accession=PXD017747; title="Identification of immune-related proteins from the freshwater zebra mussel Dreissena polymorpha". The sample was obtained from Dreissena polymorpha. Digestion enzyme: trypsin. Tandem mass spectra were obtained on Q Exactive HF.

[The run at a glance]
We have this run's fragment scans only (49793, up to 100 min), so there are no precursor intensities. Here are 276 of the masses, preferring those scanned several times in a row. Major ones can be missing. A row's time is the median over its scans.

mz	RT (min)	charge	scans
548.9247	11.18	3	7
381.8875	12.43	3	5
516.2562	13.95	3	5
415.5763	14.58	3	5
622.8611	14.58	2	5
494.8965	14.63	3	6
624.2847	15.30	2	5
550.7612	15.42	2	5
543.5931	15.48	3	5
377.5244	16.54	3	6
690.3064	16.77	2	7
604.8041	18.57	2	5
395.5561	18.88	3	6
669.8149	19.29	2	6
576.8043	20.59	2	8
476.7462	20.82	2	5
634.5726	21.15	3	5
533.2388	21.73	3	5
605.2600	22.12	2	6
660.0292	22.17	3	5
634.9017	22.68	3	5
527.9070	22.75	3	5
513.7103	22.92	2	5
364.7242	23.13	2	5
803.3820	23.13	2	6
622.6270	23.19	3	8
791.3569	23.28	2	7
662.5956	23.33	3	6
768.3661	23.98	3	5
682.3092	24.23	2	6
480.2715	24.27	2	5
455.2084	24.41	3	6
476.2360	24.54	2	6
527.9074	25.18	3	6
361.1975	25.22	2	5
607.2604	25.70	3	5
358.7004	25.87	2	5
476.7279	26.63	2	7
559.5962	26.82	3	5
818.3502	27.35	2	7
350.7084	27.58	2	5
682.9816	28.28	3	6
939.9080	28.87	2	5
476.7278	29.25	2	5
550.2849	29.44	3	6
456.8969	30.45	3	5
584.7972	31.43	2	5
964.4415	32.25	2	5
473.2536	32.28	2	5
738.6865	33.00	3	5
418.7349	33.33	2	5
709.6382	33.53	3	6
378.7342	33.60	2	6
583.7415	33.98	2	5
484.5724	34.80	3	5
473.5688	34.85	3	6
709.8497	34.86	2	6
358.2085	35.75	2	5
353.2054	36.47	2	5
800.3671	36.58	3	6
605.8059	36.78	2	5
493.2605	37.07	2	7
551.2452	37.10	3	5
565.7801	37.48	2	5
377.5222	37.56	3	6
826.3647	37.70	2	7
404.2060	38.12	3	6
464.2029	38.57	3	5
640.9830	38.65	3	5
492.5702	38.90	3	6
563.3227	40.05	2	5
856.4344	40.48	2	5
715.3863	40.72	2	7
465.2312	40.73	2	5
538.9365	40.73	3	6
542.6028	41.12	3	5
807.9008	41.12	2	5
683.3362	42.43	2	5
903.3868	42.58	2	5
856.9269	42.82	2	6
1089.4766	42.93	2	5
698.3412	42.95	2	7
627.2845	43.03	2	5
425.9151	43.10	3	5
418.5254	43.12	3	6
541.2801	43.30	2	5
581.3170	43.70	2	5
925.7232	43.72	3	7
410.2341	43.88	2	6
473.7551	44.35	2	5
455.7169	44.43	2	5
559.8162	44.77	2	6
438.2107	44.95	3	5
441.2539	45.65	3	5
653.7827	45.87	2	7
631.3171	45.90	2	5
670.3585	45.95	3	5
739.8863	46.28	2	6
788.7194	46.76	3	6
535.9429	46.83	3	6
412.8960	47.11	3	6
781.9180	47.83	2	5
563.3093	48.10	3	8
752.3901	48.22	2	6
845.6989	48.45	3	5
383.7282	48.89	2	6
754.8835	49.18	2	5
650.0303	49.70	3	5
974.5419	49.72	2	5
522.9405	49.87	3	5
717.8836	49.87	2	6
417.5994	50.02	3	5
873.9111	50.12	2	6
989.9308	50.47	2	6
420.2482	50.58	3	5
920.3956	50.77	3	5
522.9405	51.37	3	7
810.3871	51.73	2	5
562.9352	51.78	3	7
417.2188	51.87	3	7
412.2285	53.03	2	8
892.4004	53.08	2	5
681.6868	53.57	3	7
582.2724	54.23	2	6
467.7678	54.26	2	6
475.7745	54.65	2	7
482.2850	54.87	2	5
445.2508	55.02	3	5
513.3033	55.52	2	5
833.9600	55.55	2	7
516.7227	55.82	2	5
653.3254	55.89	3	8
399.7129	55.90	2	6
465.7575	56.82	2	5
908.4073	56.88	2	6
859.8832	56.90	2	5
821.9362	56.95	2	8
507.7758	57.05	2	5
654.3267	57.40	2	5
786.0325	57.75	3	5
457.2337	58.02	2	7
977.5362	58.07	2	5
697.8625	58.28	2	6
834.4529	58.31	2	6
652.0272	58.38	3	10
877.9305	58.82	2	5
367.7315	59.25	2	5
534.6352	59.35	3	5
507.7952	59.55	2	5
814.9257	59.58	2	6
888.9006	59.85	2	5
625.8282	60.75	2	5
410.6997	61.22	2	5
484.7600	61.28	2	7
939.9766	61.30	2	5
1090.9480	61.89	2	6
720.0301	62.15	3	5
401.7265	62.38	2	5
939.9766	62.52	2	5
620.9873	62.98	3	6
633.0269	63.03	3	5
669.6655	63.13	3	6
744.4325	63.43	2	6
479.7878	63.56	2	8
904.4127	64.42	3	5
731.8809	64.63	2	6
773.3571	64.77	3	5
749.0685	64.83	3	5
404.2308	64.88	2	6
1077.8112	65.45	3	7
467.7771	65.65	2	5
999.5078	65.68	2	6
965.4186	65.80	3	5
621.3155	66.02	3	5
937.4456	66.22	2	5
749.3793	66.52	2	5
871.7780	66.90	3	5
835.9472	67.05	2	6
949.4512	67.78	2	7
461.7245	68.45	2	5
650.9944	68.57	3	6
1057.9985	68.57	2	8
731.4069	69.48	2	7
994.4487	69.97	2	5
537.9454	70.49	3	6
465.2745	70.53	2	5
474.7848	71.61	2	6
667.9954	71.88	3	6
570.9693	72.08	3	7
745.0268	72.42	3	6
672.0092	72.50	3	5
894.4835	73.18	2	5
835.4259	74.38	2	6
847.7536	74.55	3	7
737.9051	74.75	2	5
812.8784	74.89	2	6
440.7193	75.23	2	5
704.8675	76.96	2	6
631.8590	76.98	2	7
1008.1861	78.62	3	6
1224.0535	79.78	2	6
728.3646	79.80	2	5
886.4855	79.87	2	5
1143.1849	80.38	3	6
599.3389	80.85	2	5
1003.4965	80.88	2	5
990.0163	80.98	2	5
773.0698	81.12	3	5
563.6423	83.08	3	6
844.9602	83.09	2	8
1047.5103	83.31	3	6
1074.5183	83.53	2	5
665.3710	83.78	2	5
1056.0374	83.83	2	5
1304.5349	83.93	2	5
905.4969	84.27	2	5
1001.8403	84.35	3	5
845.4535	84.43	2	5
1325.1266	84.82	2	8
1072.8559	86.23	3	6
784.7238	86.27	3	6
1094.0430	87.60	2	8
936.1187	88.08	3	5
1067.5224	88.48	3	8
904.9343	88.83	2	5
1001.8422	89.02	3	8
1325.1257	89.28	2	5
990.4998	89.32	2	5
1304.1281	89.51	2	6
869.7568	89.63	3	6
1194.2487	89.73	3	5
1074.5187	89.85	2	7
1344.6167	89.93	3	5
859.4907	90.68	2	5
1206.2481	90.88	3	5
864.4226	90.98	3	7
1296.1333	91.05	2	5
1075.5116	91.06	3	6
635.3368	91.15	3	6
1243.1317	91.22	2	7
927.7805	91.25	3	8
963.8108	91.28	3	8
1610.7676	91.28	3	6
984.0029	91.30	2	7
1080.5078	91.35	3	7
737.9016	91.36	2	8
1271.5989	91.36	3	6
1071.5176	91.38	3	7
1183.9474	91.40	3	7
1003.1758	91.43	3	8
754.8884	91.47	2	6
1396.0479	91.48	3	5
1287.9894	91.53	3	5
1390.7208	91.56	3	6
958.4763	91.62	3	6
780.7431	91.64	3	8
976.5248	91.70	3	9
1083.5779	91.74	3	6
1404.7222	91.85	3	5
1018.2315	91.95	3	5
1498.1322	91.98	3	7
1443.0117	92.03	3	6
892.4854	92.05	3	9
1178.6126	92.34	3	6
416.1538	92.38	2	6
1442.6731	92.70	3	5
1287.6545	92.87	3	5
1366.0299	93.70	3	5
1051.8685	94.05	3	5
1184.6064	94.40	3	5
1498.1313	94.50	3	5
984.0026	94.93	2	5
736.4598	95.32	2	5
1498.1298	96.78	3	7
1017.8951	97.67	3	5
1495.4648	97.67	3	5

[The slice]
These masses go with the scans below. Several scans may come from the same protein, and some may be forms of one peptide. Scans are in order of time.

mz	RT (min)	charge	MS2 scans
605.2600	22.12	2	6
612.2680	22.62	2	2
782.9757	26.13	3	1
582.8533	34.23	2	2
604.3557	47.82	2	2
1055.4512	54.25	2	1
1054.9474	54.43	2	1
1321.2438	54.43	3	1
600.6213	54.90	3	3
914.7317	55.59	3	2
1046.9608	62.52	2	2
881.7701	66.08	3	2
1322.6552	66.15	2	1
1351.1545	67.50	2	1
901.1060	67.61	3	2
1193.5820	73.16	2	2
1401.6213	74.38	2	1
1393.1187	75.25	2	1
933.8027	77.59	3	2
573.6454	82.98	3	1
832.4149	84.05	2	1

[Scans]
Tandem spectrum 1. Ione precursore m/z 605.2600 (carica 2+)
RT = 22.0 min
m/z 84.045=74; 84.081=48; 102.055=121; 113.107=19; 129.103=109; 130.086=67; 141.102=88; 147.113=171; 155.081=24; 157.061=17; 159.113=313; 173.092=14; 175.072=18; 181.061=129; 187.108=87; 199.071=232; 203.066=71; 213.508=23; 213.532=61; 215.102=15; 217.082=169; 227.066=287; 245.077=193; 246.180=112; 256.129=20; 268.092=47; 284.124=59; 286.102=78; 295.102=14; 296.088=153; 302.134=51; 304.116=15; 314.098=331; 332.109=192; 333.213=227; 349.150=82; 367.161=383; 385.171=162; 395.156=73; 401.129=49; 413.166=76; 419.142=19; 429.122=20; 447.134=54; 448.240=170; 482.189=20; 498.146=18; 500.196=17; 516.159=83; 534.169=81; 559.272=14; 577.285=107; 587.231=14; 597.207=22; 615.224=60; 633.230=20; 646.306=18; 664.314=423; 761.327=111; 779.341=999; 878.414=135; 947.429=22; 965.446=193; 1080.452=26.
Annotation: 84.045 imm(E-H2O) | 84.081 imm(K-NH3) | 102.055 a1 | 129.103 y1-H2O | 130.086 y1-NH3 | 147.113 y1 | 159.113 internal SV-CO | 175.072 internal DS-CO | 187.108 internal SV | 203.066 internal DS | 215.102 internal VD | 217.082 a2 | 227.066 b2-H2O | 245.077 b2 | 246.180 y2 | 284.124 internal DSV-H2O | 302.134 internal DSV | 304.116 a3 | 314.098 b3-H2O | 332.109 b3 | 333.213 y3 | 413.166 b4-H2O | 419.142 internal SEDS | 447.134 internal DSED | 448.240 y4 | 559.272 y5-H2O | 577.285 y5 | 615.224 b6-H2O | 633.230 b6 | 646.306 y6-H2O | 664.314 y6 | 761.327 y7-H2O | 779.341 y7 | 878.414 y8 | 947.429 y9-H2O | 965.446 y9
Rank 1: EDSVDSEDSVK (prob. 99%)

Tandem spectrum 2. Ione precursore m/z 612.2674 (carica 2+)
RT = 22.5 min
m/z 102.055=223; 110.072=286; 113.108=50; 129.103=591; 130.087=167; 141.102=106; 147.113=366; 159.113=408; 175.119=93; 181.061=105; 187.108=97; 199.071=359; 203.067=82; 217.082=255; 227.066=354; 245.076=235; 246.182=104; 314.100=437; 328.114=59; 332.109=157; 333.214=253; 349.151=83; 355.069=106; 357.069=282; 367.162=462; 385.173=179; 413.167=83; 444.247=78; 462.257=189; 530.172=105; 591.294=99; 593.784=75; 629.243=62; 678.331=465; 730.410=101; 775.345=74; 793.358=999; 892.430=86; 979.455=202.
Annotation: -
Rank 1: none found

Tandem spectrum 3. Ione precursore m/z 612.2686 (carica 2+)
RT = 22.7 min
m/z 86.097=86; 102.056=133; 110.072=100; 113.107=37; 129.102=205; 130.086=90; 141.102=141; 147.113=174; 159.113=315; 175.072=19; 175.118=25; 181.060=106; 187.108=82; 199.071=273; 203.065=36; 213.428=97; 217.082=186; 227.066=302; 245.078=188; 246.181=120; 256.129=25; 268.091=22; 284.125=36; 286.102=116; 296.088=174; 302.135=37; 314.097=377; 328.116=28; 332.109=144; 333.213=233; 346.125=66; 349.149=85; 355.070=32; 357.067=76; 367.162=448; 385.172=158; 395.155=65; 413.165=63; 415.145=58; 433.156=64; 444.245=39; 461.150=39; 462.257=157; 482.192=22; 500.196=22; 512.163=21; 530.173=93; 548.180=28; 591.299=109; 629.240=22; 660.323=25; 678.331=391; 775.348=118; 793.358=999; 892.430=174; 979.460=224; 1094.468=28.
Annotation: -
Rank 1: no reliable match

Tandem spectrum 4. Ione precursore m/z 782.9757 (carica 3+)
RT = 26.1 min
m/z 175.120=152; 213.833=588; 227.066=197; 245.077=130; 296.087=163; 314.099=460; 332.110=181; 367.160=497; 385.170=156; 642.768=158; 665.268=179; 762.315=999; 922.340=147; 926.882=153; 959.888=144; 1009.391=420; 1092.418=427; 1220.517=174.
Annotation: 175.120 y1 | 227.066 b2-H2O | 245.077 b2 | 314.099 b3-H2O | 332.110 b3 | 642.768 y10++ | 665.268 y5 | 762.315 y6 | 922.340 y7 | 1009.391 y8 | 1092.418 y9-CH4SO | 1220.517 y10-CH4SO
Rank 1: EDSVDSEDSVKM(+15.99)SC(+57.02)PSC(+57.02)QDR (prob. 90%)

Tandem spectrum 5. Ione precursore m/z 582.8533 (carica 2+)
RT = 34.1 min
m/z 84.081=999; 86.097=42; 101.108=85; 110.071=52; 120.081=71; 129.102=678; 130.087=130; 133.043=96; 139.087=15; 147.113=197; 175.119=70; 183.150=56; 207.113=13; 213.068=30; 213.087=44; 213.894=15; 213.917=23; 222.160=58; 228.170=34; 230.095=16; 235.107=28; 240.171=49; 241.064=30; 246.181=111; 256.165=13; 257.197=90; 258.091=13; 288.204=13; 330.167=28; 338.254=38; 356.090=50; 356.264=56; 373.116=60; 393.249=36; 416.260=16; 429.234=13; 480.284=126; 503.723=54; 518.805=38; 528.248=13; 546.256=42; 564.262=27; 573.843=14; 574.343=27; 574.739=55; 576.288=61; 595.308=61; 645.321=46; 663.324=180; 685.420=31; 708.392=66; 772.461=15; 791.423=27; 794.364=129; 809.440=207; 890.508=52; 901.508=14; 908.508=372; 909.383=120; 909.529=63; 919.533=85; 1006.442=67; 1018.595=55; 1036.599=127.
Annotation: 84.081 imm(K-NH3) | 86.097 imm(L/I) | 101.108 a1 | 120.081 imm(F) | 129.102 y1-H2O | 130.087 y1-NH3 | 147.113 y1 | 207.113 internal SF-CO | 228.170 y2-H2O | 235.107 internal SF | 240.171 b2-NH3 | 246.181 y2 | 257.197 b2 | 330.167 internal TLD | 338.254 b3-H2O | 356.264 b3 | 393.249 y3 | 429.234 internal VTLD | 480.284 y4 | 518.805 y9++ | 573.843 parent-H2O++ | 574.343 parent-NH3++ | 595.308 y5 | 685.420 b6 | 708.392 y6 | 772.461 b7 | 791.423 y7-H2O | 809.440 y7 | 901.508 b8-H2O | 908.508 y8 | 919.533 b8 | 1018.595 b9 | 1036.599 y9
Rank 1: KKVTLDSFVK (prob. 99%)
Probably mixed in: C(+57.02)PDMSC(+57.02)QLR (2+, m/z 583.74): 175.119 y1 | 258.091 b2 | 288.204 y2 | 373.116 b3 | 416.260 y3 | 576.288 y4 | 663.324 y5 | 794.364 y6 | 1006.442 y8

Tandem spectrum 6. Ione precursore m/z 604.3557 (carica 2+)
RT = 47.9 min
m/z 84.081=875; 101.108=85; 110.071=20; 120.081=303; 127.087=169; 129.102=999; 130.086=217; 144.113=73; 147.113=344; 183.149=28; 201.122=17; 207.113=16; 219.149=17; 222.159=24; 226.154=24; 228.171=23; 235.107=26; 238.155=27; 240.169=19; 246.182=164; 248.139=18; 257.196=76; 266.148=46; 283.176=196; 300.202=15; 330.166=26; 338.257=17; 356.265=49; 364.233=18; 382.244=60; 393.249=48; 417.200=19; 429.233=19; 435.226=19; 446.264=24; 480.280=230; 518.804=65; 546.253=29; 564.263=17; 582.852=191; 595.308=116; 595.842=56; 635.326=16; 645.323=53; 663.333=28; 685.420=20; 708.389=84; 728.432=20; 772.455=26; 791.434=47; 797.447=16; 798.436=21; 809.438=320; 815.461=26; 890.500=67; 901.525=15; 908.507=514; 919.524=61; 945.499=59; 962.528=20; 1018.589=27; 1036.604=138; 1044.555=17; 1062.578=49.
Annotation: -
Rank 1: not identified

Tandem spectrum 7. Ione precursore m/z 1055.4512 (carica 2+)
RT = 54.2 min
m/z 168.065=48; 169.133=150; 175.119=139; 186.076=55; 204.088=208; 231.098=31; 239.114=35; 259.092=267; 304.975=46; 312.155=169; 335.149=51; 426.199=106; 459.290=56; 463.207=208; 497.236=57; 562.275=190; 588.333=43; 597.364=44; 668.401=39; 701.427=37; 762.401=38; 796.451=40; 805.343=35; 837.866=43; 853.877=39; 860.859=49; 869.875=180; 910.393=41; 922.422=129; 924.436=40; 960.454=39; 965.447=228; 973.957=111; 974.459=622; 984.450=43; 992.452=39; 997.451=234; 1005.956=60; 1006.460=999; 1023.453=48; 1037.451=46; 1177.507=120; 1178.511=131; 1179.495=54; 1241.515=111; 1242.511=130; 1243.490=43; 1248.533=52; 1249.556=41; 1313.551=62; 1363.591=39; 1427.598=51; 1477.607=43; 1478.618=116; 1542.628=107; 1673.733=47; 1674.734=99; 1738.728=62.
Annotation: 175.119 y1 | 231.098 a2 | 259.092 b2 | 312.155 internal PVD | 335.149 y2 | 463.207 y3 | 562.275 y4 | 762.401 y6 | 837.866 y15-CH4SO++ | 860.859 y15-H2O++ | 869.875 y15++ | 922.422 y7 | 1023.453 parent-CH4SO++ | 1037.451 y8 | 1177.507 y10-CH4SO | 1178.511 y10-CH4SO 13C | 1241.515 y10 | 1242.511 y10 13C | 1427.598 y12 | 1542.628 y13 | 1738.728 y15
Rank 1: EEIPVDN(+0.98)AGM(+15.99)DC(+57.02)SIVQC(+57.02)R (prob. 70%)

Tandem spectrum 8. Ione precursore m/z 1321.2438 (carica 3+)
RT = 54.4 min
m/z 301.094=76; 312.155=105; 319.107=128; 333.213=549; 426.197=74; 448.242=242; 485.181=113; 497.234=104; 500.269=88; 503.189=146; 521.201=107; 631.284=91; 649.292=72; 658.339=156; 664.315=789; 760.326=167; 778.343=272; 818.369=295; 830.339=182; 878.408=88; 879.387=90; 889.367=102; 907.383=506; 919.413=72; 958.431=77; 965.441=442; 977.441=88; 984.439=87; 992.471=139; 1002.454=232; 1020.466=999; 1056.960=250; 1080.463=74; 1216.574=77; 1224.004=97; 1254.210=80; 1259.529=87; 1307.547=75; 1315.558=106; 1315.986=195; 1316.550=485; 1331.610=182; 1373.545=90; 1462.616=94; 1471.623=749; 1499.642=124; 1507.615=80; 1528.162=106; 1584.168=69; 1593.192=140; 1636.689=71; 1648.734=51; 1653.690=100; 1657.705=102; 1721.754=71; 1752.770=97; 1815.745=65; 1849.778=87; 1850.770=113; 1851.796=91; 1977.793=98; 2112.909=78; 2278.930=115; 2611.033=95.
Annotation: -
Rank 1: unassigned

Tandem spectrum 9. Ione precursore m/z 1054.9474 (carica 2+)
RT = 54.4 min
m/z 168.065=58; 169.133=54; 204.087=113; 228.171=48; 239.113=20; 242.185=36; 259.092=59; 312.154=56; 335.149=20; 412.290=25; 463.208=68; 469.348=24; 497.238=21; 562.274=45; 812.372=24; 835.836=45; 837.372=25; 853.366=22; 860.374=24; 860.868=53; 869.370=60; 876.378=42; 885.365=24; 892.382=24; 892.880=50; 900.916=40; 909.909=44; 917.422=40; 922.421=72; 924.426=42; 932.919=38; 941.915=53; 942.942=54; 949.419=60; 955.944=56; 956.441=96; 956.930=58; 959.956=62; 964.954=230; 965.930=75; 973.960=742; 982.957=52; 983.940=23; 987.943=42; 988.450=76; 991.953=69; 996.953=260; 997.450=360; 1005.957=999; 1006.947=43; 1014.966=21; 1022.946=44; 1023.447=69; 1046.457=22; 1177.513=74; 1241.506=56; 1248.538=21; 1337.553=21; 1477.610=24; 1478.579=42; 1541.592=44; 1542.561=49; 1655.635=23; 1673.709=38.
Annotation: 259.092 b2 | 335.149 y2 | 463.208 y3 | 562.274 y4 | 837.372 y15-CH4SO++ | 869.370 y15++ | 922.421 y7 | 1177.513 y10-CH4SO | 1241.506 y10 | 1248.538 y11-CH4SO | 1477.610 y13-CH4SO
Rank 1: EEIPVDNAGM(+15.99)DC(+57.02)SIVQC(+57.02)R (prob. 80%)

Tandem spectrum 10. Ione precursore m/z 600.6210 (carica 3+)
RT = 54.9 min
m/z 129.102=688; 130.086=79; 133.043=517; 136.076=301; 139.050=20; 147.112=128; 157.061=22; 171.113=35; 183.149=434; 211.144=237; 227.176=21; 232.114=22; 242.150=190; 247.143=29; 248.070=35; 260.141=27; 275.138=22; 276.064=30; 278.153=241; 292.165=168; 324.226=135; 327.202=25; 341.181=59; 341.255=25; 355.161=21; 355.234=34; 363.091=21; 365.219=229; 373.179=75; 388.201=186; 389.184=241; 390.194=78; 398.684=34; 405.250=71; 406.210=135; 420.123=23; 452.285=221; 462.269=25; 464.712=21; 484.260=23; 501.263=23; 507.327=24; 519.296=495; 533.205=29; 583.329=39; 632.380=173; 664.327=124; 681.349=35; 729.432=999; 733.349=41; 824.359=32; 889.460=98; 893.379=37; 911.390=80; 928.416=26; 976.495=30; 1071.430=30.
Annotation: 129.102 y1-H2O | 130.086 y1-NH3 | 133.043 imm(C(cam)) | 136.076 imm(Y) | 147.112 y1 | 171.113 internal LG | 183.149 internal PI-CO | 211.144 internal PI | 227.176 internal IL | 242.150 internal LQ | 248.070 internal C(+57.02)S | 260.141 y2-H2O | 275.138 b2-NH3 | 276.064 internal DC(+57.02) | 278.153 y2 | 292.165 b2 | 324.226 internal PIL | 355.234 internal ILQ | 365.219 y6++ | 388.201 y3-H2O | 389.184 y3-NH3 | 405.250 b3 | 406.210 y3 | 452.285 internal PILQ | 462.269 b4 | 484.260 internal C(+57.02)PIL | 519.296 y4 | 583.329 internal PILQM | 632.380 y5 | 664.327 b6 | 729.432 y6 | 824.359 b7 | 889.460 y7 | 893.379 b8-H2O | 911.390 b8 | 976.495 y8 | 1071.430 b9
Rank 1: YKLGSDC(+57.02)SC(+57.02)PILQMK (prob. 99%)

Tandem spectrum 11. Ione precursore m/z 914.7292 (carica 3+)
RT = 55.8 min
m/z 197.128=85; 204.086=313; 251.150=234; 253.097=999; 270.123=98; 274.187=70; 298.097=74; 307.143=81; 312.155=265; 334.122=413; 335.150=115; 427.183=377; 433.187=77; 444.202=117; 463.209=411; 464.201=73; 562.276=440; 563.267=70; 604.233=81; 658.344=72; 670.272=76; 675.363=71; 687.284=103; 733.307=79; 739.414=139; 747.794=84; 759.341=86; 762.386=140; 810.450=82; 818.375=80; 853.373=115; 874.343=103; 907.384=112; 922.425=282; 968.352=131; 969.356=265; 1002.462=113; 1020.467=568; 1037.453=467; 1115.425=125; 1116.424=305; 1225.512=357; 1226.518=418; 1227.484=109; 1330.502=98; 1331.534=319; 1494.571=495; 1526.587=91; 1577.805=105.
Annotation: 312.155 internal PVD | 335.150 y2 | 427.183 internal PVDN(+0.98) | 463.209 y3 | 562.276 y4 | 675.363 y5 | 759.341 b14++ | 762.386 y6 | 853.373 b16++ | 907.384 b8 | 922.425 y7 | 1002.462 b9-H2O | 1020.467 b9 | 1037.453 y8 | 1225.512 y10 | 1226.518 y10 13C | 1526.587 y13
Rank 1: TTC(+57.02)GTKEEIPVDN(+0.98)AGMDC(+57.02)SIVQC(+57.02)R (prob. 80%)

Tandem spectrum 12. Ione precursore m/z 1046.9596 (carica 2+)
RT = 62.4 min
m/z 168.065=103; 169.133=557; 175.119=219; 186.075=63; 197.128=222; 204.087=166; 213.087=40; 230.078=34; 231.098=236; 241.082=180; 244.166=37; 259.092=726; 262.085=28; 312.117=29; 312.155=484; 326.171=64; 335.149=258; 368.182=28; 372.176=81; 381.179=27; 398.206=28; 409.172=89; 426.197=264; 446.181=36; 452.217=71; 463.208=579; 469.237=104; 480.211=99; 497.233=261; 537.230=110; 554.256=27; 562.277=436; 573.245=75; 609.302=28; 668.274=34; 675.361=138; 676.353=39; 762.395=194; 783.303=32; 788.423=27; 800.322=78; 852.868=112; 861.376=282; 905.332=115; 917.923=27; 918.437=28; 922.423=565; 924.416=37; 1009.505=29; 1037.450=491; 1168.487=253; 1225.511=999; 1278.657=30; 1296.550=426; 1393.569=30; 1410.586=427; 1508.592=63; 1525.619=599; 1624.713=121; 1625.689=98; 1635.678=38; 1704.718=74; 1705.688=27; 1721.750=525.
Annotation: 169.133 internal PV-CO | 175.119 y1 | 197.128 internal PV | 230.078 internal DN | 231.098 a2 | 241.082 b2-H2O | 259.092 b2 | 312.155 internal PVD | 335.149 y2 | 372.176 b3 | 426.197 internal PVDN | 446.181 y3-NH3 | 463.208 y3 | 497.233 internal PVDNA | 554.256 internal PVDNAG | 562.277 y4 | 675.361 y5 | 762.395 y6 | 852.868 y15-NH3++ | 861.376 y15++ | 917.923 y16++ | 922.423 y7 | 1037.450 y8 | 1168.487 y9 | 1225.511 y10 | 1296.550 y11 | 1393.569 y12-NH3 | 1410.586 y12 | 1508.592 y13-NH3 | 1525.619 y13 | 1704.718 y15-NH3 | 1721.750 y15
Rank 1: EEIPVDNAGMDC(+57.02)SIVQC(+57.02)R (prob. 99%)

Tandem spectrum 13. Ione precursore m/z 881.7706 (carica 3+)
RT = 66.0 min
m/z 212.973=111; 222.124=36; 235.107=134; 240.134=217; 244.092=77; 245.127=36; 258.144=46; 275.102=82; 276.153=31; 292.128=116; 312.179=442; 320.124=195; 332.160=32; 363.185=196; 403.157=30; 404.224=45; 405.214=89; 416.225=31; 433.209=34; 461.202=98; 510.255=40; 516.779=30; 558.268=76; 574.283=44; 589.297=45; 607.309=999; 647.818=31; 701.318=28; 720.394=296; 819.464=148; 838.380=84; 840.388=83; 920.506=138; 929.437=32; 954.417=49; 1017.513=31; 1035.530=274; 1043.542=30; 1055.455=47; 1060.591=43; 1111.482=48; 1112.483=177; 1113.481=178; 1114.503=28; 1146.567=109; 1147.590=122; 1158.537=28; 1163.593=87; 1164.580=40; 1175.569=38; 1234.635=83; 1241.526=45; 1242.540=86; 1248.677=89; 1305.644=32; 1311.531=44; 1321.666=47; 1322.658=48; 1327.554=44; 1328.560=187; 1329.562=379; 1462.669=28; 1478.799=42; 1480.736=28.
Annotation: 235.107 internal FS | 240.134 b2-H2O | 244.092 internal EN | 245.127 internal PF | 258.144 b2 | 276.153 y2 | 332.160 internal PFS | 363.185 y3 | 461.202 internal PFSE | 510.255 y4 | 558.268 b5-H2O | 589.297 y5-H2O | 607.309 y5 | 720.394 y6 | 819.464 y7 | 920.506 y8 | 929.437 b8-H2O | 1017.513 y9-H2O | 1035.530 y9 | 1146.567 y10-NH3 | 1158.537 b10-NH3 | 1163.593 y10 | 1175.569 b10 | 1234.635 y11 | 1321.666 y12 | 1322.658 b11 | 1462.669 b13-H2O
Rank 1: EKGFNKENIDFSAQDTVLPFSEK (prob. 99%)

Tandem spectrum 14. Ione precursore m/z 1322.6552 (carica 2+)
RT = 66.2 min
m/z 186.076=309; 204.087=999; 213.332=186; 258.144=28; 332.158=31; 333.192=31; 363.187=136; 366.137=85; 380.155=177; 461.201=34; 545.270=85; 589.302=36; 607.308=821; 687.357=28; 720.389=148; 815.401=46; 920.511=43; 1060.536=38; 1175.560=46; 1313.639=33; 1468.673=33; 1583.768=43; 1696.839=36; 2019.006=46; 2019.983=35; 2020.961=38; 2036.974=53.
Annotation: 258.144 b2 | 332.158 internal PFS | 333.192 internal KGF | 363.187 y3 | 461.201 internal PFSE | 589.302 y5-H2O | 607.308 y5 | 720.389 y6 | 815.401 b7-H2O | 920.511 y8 | 1060.536 b9 | 1175.560 b10 | 1313.639 parent-NH3++ | 1583.768 y14 | 1696.839 y15 | 2019.983 b18-NH3 | 2036.974 b18
Rank 1: EKGFNKENIDFSAQDTVLPFSEK picked at isotope +1 (prob. 90%)

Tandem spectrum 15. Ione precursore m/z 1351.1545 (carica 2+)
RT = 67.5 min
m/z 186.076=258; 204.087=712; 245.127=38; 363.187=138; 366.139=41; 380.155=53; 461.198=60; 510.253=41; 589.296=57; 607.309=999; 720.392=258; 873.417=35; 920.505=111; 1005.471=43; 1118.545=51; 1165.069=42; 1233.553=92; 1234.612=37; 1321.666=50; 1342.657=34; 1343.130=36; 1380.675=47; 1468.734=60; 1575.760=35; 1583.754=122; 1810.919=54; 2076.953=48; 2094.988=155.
Relative to scan 13, the neutral mass is about 58.00 Da heavier. Shared peaks include that scan's y3, y4, y5, y6, y8, y11 and y12. Moved by the same mass: scan 13's b10 to 1233.553.
Annotation: 245.127 internal PF | 363.187 y3 | 510.253 y4 | 589.296 y5-H2O | 607.309 y5 | 720.392 y6 | 873.417 b7-H2O | 920.505 y8 | 1005.471 b8 | 1118.545 b9 | 1165.069 y20++ | 1233.553 b10 | 1234.612 y11 | 1321.666 y12 | 1342.657 parent-NH3++ | 1468.734 y13 | 1583.754 y14 | 2076.953 b18-H2O | 2094.988 b18
Rank 1: EK(+58.01)GFNKENIDFSAQDTVLPFSEK (prob. 60%); or EKGFNK(+58.01)ENIDFSAQDTVLPFSEK (prob. 5%)

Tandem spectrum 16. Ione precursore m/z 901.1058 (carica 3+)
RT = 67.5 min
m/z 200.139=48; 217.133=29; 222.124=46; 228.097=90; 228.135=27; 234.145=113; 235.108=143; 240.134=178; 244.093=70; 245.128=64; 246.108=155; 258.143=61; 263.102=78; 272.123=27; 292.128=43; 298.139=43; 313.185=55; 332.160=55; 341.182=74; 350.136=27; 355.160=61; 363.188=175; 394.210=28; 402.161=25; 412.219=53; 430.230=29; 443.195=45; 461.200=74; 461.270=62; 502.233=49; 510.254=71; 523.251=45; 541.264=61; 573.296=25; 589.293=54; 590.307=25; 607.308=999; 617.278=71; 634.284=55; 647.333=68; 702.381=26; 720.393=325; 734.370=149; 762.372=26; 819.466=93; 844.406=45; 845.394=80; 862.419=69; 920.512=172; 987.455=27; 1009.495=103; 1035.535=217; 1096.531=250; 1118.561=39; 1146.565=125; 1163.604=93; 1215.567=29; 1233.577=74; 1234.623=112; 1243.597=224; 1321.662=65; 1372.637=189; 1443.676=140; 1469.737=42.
Against scan 13, this peptide measures about 58.01 Da heavier. Shared peaks include that scan's y5, y6, y7, y8, y9, y10, y11 and y12. Shifted by that mass: that scan's b10 to 1233.577.
Annotation: 200.139 internal NI-CO | 217.133 internal PF-CO | 228.135 internal NI | 235.108 internal FS | 244.093 internal EN | 245.128 internal PF | 258.143 y2-H2O | 263.102 internal DF | 298.139 b2-H2O | 332.160 internal PFS | 350.136 internal DFS | 355.160 b3-H2O | 363.188 y3 | 402.161 internal SAQD | 461.200 internal PFSE | 502.233 b4-H2O | 510.254 y4 | 573.296 y10-H2O++ | 589.293 y5-H2O | 607.308 y5 | 634.284 b5 | 702.381 y6-H2O | 720.393 y6 | 762.372 b6 | 819.466 y7 | 920.512 y8 | 987.455 b8-H2O | 1035.535 y9 | 1096.531 b19++ | 1118.561 b9 | 1146.565 y10-NH3 | 1163.604 y10 | 1215.567 b10-H2O | 1233.577 b10 | 1234.623 y11 | 1321.662 y12
Rank 1: EK(+58.01)GFNKENIDFSAQDTVLPFSEK (prob. 70%)

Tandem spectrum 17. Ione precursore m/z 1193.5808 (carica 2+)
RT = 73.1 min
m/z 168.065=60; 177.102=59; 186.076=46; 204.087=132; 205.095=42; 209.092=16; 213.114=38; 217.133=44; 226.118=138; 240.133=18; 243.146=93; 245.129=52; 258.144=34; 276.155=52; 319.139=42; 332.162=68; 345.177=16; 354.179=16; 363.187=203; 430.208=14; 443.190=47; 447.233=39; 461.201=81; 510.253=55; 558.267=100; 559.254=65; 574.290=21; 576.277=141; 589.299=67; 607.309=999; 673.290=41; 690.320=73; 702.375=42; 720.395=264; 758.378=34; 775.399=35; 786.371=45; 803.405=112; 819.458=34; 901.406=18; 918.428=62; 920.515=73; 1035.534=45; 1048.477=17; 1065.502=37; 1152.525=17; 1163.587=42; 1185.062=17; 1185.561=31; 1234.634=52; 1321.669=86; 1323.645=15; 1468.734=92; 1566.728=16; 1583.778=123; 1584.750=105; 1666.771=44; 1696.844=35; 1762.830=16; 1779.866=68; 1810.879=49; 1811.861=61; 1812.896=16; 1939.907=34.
Against scan 13, the neutral mass is about 257.14 Da lighter. Shared peaks include scan 13's y5, y6, y7, y8, y9, y10, y11 and y12. Moved by the same mass: scan 13's b10 to 918.428 (b8 here), b11 to 1065.502 (b9 here).
Annotation: 177.102 a2 | 205.095 b2 | 217.133 internal PF-CO | 243.146 internal NK | 245.129 internal PF | 258.144 y2-H2O | 276.155 y2 | 319.139 b3 | 332.162 internal PFS | 345.177 y3-H2O | 363.187 y3 | 430.208 b4-NH3 | 447.233 b4 | 461.201 internal PFSE | 510.253 y4 | 558.267 b5-H2O | 559.254 b5-NH3 | 576.277 b5 | 589.299 y5-H2O | 607.309 y5 | 673.290 b6-NH3 | 690.320 b6 | 702.375 y6-H2O | 720.395 y6 | 786.371 b7-NH3 | 803.405 b7 | 819.458 y7 | 901.406 b8-NH3 | 918.428 b8 | 920.515 y8 | 1035.534 y9 | 1048.477 b9-NH3 | 1065.502 b9 | 1152.525 b10 | 1163.587 y10 | 1185.062 parent-NH3++ | 1185.561 parent-NH3++ 13C | 1234.634 y11 | 1321.669 y12 | 1468.734 y13 | 1566.728 y14-NH3 | 1583.778 y14 | 1666.771 b15 | 1696.844 y15 | 1762.830 b16-NH3 | 1779.866 b16 | 1810.879 y16 | 1939.907 y17
Rank 1: GFNKENIDFSAQDTVLPFSEK (prob. 99%)

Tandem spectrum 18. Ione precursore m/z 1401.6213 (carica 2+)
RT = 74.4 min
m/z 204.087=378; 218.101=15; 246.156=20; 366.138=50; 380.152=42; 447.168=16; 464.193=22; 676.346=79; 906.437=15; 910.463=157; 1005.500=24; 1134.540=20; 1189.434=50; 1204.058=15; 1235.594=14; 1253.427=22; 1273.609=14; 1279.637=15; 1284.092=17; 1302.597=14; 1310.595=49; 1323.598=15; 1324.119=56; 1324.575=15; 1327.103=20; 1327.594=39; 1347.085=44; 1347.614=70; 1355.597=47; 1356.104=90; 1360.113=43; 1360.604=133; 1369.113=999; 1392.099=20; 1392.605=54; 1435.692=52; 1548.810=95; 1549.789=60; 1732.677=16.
Annotation: 447.168 y3-NH3 | 464.193 y3 | 676.346 y5 | 906.437 y7 | 910.463 y15++ | 1005.500 y8 | 1134.540 y9 | 1189.434 b10-CH4SO | 1204.058 y20++ | 1235.594 y10 | 1253.427 b10 | 1284.092 y21++ | 1327.594 y22++ | 1369.113 parent-CH4SO++ | 1392.099 parent-H2O++ | 1392.605 parent-NH3++ | 1435.692 y12 | 1548.810 y13
Rank 1: M(+15.99)SC(+57.02)PSC(+57.02)QDRDISITEVTELVC(+57.02)ER picked at isotope +1 (prob. 99%)

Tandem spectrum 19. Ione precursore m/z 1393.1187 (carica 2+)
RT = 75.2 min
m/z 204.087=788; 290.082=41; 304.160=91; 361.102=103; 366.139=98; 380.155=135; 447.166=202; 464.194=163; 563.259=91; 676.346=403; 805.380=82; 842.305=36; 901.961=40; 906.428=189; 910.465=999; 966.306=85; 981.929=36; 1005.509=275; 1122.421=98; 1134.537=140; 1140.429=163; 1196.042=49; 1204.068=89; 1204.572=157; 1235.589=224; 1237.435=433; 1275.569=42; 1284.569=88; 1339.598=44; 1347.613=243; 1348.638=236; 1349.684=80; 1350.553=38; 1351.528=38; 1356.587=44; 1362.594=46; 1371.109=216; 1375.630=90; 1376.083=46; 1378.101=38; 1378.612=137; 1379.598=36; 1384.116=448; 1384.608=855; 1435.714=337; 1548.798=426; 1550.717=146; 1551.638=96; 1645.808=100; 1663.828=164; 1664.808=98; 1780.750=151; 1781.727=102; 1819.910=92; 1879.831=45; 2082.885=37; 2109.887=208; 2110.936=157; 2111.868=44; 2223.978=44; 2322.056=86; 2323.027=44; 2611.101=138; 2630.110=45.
Annotation: 290.082 internal C(+57.02)E | 304.160 y2 | 361.102 b3-H2O | 447.166 y3-NH3 | 464.194 y3 | 563.259 y4 | 676.346 y5 | 805.380 y6 | 901.961 y15-NH3++ | 906.428 y7 | 910.465 y15++ | 966.306 b8 | 981.929 b17-H2O++ | 1005.509 y8 | 1122.421 b9 | 1134.537 y9 | 1204.068 y20++ | 1204.572 y20++ 13C | 1235.589 y10 | 1237.435 b10 | 1275.569 y21-NH3++ | 1384.116 parent-H2O++ | 1384.608 parent-NH3++ | 1435.714 y12 | 1548.798 y13 | 1645.808 y14-H2O | 1663.828 y14 | 1780.750 b15 | 1819.910 y15 | 1879.831 b16 | 2109.887 b18 | 2322.056 b20 | 2611.101 b22
Rank 1: MSC(+57.02)PSC(+57.02)QDRDISITEVTELVC(+57.02)ER (prob. 99%)

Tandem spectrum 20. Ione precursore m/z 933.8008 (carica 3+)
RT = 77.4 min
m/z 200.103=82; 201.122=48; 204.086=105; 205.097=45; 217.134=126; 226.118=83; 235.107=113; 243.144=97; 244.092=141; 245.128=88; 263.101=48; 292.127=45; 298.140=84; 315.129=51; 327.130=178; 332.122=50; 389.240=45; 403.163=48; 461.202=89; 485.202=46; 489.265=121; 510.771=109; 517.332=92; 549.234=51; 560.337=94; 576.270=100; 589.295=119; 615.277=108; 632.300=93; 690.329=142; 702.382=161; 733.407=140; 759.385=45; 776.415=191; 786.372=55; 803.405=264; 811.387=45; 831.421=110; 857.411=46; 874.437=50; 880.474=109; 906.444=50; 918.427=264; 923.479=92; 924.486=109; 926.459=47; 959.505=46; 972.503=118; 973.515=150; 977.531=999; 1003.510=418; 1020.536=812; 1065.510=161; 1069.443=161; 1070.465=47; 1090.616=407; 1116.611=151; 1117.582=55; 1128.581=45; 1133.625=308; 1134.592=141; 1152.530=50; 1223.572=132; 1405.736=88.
Against scan 17, the neutral mass is about 413.23 Da heavier. Recurring here: that scan's b2, b5, b6, b7, b8, b9 and b10. Moved by the same mass: scan 17's y3 to 776.415 (y6 here), y4 to 923.479 (y7 here), y5 to 1020.536 (y8 here), y6 to 1133.625 (y9 here).
Annotation: 200.103 internal AQ | 201.122 internal TV | 205.097 b2 | 217.134 internal PF-CO | 235.107 internal FS | 243.144 internal NK | 244.092 internal EN | 245.128 internal PF | 263.101 internal DF | 315.129 internal AQD | 389.240 y3 | 461.202 internal PFSE | 510.771 y8++ | 560.337 y4 | 576.270 b5 | 632.300 internal PFSEK(+43.01) | 690.329 b6 | 759.385 y6-NH3 | 776.415 y6 | 786.372 b7-NH3 | 803.405 b7 | 906.444 y7-NH3 | 918.427 b8 | 923.479 y7 | 1003.510 y8-NH3 | 1020.536 y8 | 1065.510 b9 | 1116.611 y9-NH3 | 1133.625 y9 | 1152.530 b10 | 1223.572 b11
Rank 1: GFNKENIDFSAQDTVLPFSEK(+43.01)LEK (prob. 85%)

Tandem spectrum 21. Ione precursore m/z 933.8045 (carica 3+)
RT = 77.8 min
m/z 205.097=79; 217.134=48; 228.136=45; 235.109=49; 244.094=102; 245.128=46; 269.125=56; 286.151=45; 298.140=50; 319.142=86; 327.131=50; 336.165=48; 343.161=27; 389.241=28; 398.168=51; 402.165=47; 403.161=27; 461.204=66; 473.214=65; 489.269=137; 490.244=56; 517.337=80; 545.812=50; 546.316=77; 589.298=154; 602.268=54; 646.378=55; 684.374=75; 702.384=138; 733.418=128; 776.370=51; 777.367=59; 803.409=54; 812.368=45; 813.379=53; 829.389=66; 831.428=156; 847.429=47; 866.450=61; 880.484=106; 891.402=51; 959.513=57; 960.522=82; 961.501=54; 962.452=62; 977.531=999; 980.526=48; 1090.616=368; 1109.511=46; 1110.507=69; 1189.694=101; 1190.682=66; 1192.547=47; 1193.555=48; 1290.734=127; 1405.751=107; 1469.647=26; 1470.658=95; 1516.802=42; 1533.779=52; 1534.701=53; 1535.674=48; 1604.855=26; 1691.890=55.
Annotation: 205.097 b2 | 217.134 internal PF-CO | 228.136 internal NI | 235.109 internal FS | 244.094 internal EN | 245.128 internal PF | 286.151 internal NK(+43.01) | 319.142 b3 | 343.161 internal NID | 389.241 y3 | 402.165 internal SAQD | 461.204 internal PFSE | 473.214 b4-NH3 | 489.269 y8++ | 490.244 b4 | 517.337 y4 | 545.812 y9++ | 589.298 internal PFSEK | 602.268 b5-NH3 | 646.378 y5 | 702.384 internal PFSEKL | 733.418 y6 | 829.389 b7-NH3 | 880.484 y7 | 959.513 y8-H2O | 960.522 y8-NH3 | 977.531 y8 | 1090.616 y9 | 1189.694 y10 | 1290.734 y11 | 1405.751 y12 | 1516.802 y13-NH3 | 1604.855 y14 | 1691.890 y15
Rank 1: GFNK(+43.01)ENIDFSAQDTVLPFSEKLEK (prob. 90%)

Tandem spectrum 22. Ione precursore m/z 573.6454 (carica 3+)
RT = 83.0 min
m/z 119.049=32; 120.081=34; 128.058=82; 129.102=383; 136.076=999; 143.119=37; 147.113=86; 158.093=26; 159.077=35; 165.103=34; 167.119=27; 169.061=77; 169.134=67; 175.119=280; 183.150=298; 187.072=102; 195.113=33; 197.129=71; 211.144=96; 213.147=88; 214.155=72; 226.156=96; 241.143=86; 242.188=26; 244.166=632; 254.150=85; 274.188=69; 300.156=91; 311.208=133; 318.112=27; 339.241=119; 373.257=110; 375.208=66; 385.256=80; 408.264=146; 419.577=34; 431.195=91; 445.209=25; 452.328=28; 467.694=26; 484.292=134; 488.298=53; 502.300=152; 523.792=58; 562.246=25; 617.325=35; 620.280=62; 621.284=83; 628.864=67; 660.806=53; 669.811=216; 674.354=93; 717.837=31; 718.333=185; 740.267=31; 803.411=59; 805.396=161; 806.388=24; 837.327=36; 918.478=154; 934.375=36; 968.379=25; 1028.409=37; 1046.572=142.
Annotation: 129.102 y1-H2O | 136.076 imm(Y) | 147.113 y1 | 159.077 a2 | 169.061 b2-H2O | 183.150 internal PI-CO | 187.072 b2 | 211.144 internal PI | 226.156 y2-H2O | 242.188 internal IK | 244.166 y2 | 300.156 b3 | 318.112 internal MAD | 339.241 internal PIK | 375.208 y3 | 431.195 internal IMAD | 445.209 b4-H2O | 502.300 internal YPIK | 523.792 y9++ | 628.864 y11++ | 674.354 y6 | 805.396 y7 | 918.478 y8 | 1046.572 y9
Rank 1: EGIYPIKIMADLMPK (prob. 99%)

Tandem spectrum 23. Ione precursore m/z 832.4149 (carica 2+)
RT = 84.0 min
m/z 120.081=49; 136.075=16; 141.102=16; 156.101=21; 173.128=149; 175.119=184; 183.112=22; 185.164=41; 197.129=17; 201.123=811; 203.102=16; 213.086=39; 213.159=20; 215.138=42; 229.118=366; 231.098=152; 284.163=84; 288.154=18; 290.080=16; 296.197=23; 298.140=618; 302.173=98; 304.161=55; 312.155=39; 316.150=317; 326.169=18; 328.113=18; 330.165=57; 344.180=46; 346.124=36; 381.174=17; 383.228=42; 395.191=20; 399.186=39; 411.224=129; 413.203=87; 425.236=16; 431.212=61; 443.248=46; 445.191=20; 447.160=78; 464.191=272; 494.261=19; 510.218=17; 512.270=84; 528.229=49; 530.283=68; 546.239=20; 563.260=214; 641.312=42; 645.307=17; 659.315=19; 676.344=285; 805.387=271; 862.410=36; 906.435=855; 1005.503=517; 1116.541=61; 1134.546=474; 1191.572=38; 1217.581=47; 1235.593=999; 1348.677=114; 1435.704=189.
Relative to scan 19, the neutral mass is about 1121.41 Da lighter. Shared peaks include scan 19's y4, y5, y6, y7, y8, y9, y10 and y12.
Annotation: 175.119 y1 | 185.164 internal LV-CO | 197.129 internal IT-H2O | 201.123 a2 | 203.102 internal TE-CO | 213.086 internal TE-H2O | 213.159 internal LV | 215.138 internal IT | 229.118 b2 | 231.098 internal TE | 288.154 a3 | 290.080 internal C(+57.02)E | 298.140 b3-H2O | 302.173 internal SIT | 304.161 y2 | 312.155 internal TEV-H2O | 316.150 b3 | 326.169 internal ITE-H2O | 330.165 internal TEV | 344.180 internal ITE | 411.224 b4-H2O | 431.212 internal SITE | 443.248 internal ITEV | 464.191 y3 | 512.270 b5-H2O | 530.283 b5 | 546.239 y4-NH3 | 563.260 y4 | 641.312 b6-H2O | 676.344 y5 | 805.387 y6 | 906.435 y7 | 1005.503 y8 | 1116.541 y9-H2O | 1134.546 y9 | 1217.581 y10-H2O | 1235.593 y10 | 1348.677 y11 | 1435.704 y12
Rank 1: DISITEVTELVC(+57.02)ER (prob. 99%)

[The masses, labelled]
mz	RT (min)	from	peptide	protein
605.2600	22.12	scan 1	EDSVDSEDSVK	Uncharacterized protein (A0A9D4QKP6)
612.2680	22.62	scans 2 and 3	unknown	-
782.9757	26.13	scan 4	EDSVDSEDSVKM(+15.99)SC(+57.02)PSC(+57.02)QDR	Uncharacterized protein (A0A9D4QKP6)
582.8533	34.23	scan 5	KKVTLDSFVK	Uncharacterized protein (A0A9D4QKP6)
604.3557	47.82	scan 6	unknown	-
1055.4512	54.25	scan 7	EEIPVDN(+0.98)AGM(+15.99)DC(+57.02)SIVQC(+57.02)R (uncertain)	Uncharacterized protein (A0A9D4QKP6), if the peptide is right
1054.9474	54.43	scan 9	EEIPVDNAGM(+15.99)DC(+57.02)SIVQC(+57.02)R (uncertain)	Uncharacterized protein (A0A9D4QKP6), if the peptide is right
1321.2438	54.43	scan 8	unknown	-
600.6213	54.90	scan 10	YKLGSDC(+57.02)SC(+57.02)PILQMK	Uncharacterized protein (A0A9D4QKP6)
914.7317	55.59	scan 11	TTC(+57.02)GTKEEIPVDN(+0.98)AGMDC(+57.02)SIVQC(+57.02)R (uncertain)	Uncharacterized protein (A0A9D4QKP6), if the peptide is right
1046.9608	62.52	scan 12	EEIPVDNAGMDC(+57.02)SIVQC(+57.02)R	Uncharacterized protein (A0A9D4QKP6)
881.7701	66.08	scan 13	EKGFNKENIDFSAQDTVLPFSEK	Uncharacterized protein (A0A9D4QKP6)
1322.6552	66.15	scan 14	EKGFNKENIDFSAQDTVLPFSEK picked at isotope +1	Uncharacterized protein (A0A9D4QKP6)
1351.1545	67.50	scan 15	EK(+58.01)GFNKENIDFSAQDTVLPFSEK (uncertain)	Uncharacterized protein (A0A9D4QKP6), if the peptide is right
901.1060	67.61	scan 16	EK(+58.01)GFNKENIDFSAQDTVLPFSEK (uncertain)	Uncharacterized protein (A0A9D4QKP6), if the peptide is right
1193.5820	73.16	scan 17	GFNKENIDFSAQDTVLPFSEK	Uncharacterized protein (A0A9D4QKP6)
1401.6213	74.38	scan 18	M(+15.99)SC(+57.02)PSC(+57.02)QDRDISITEVTELVC(+57.02)ER picked at isotope +1	Uncharacterized protein (A0A9D4QKP6)
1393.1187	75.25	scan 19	MSC(+57.02)PSC(+57.02)QDRDISITEVTELVC(+57.02)ER	Uncharacterized protein (A0A9D4QKP6)
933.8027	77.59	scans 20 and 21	GFNK(+43.01)ENIDFSAQDTVLPFSEKLEK	Uncharacterized protein (A0A9D4QKP6)
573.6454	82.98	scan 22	EGIYPIKIMADLMPK	Uncharacterized protein (A0A9D4QKP6)
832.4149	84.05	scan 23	DISITEVTELVC(+57.02)ER	Uncharacterized protein (A0A9D4QKP6)

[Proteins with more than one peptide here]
- Scans 1, 4, 5, 10, 12, 13, 14, 17, 18, 19, 20, 21, 22 and 23: 11 peptides of Uncharacterized protein (DPMN_108189, A0A9D4QKP6). These scans cover residues 832-883, 896-935 and 944-969 of its 1010 residues. Scans 7, 9, 11, 15 and 16 may belong here too.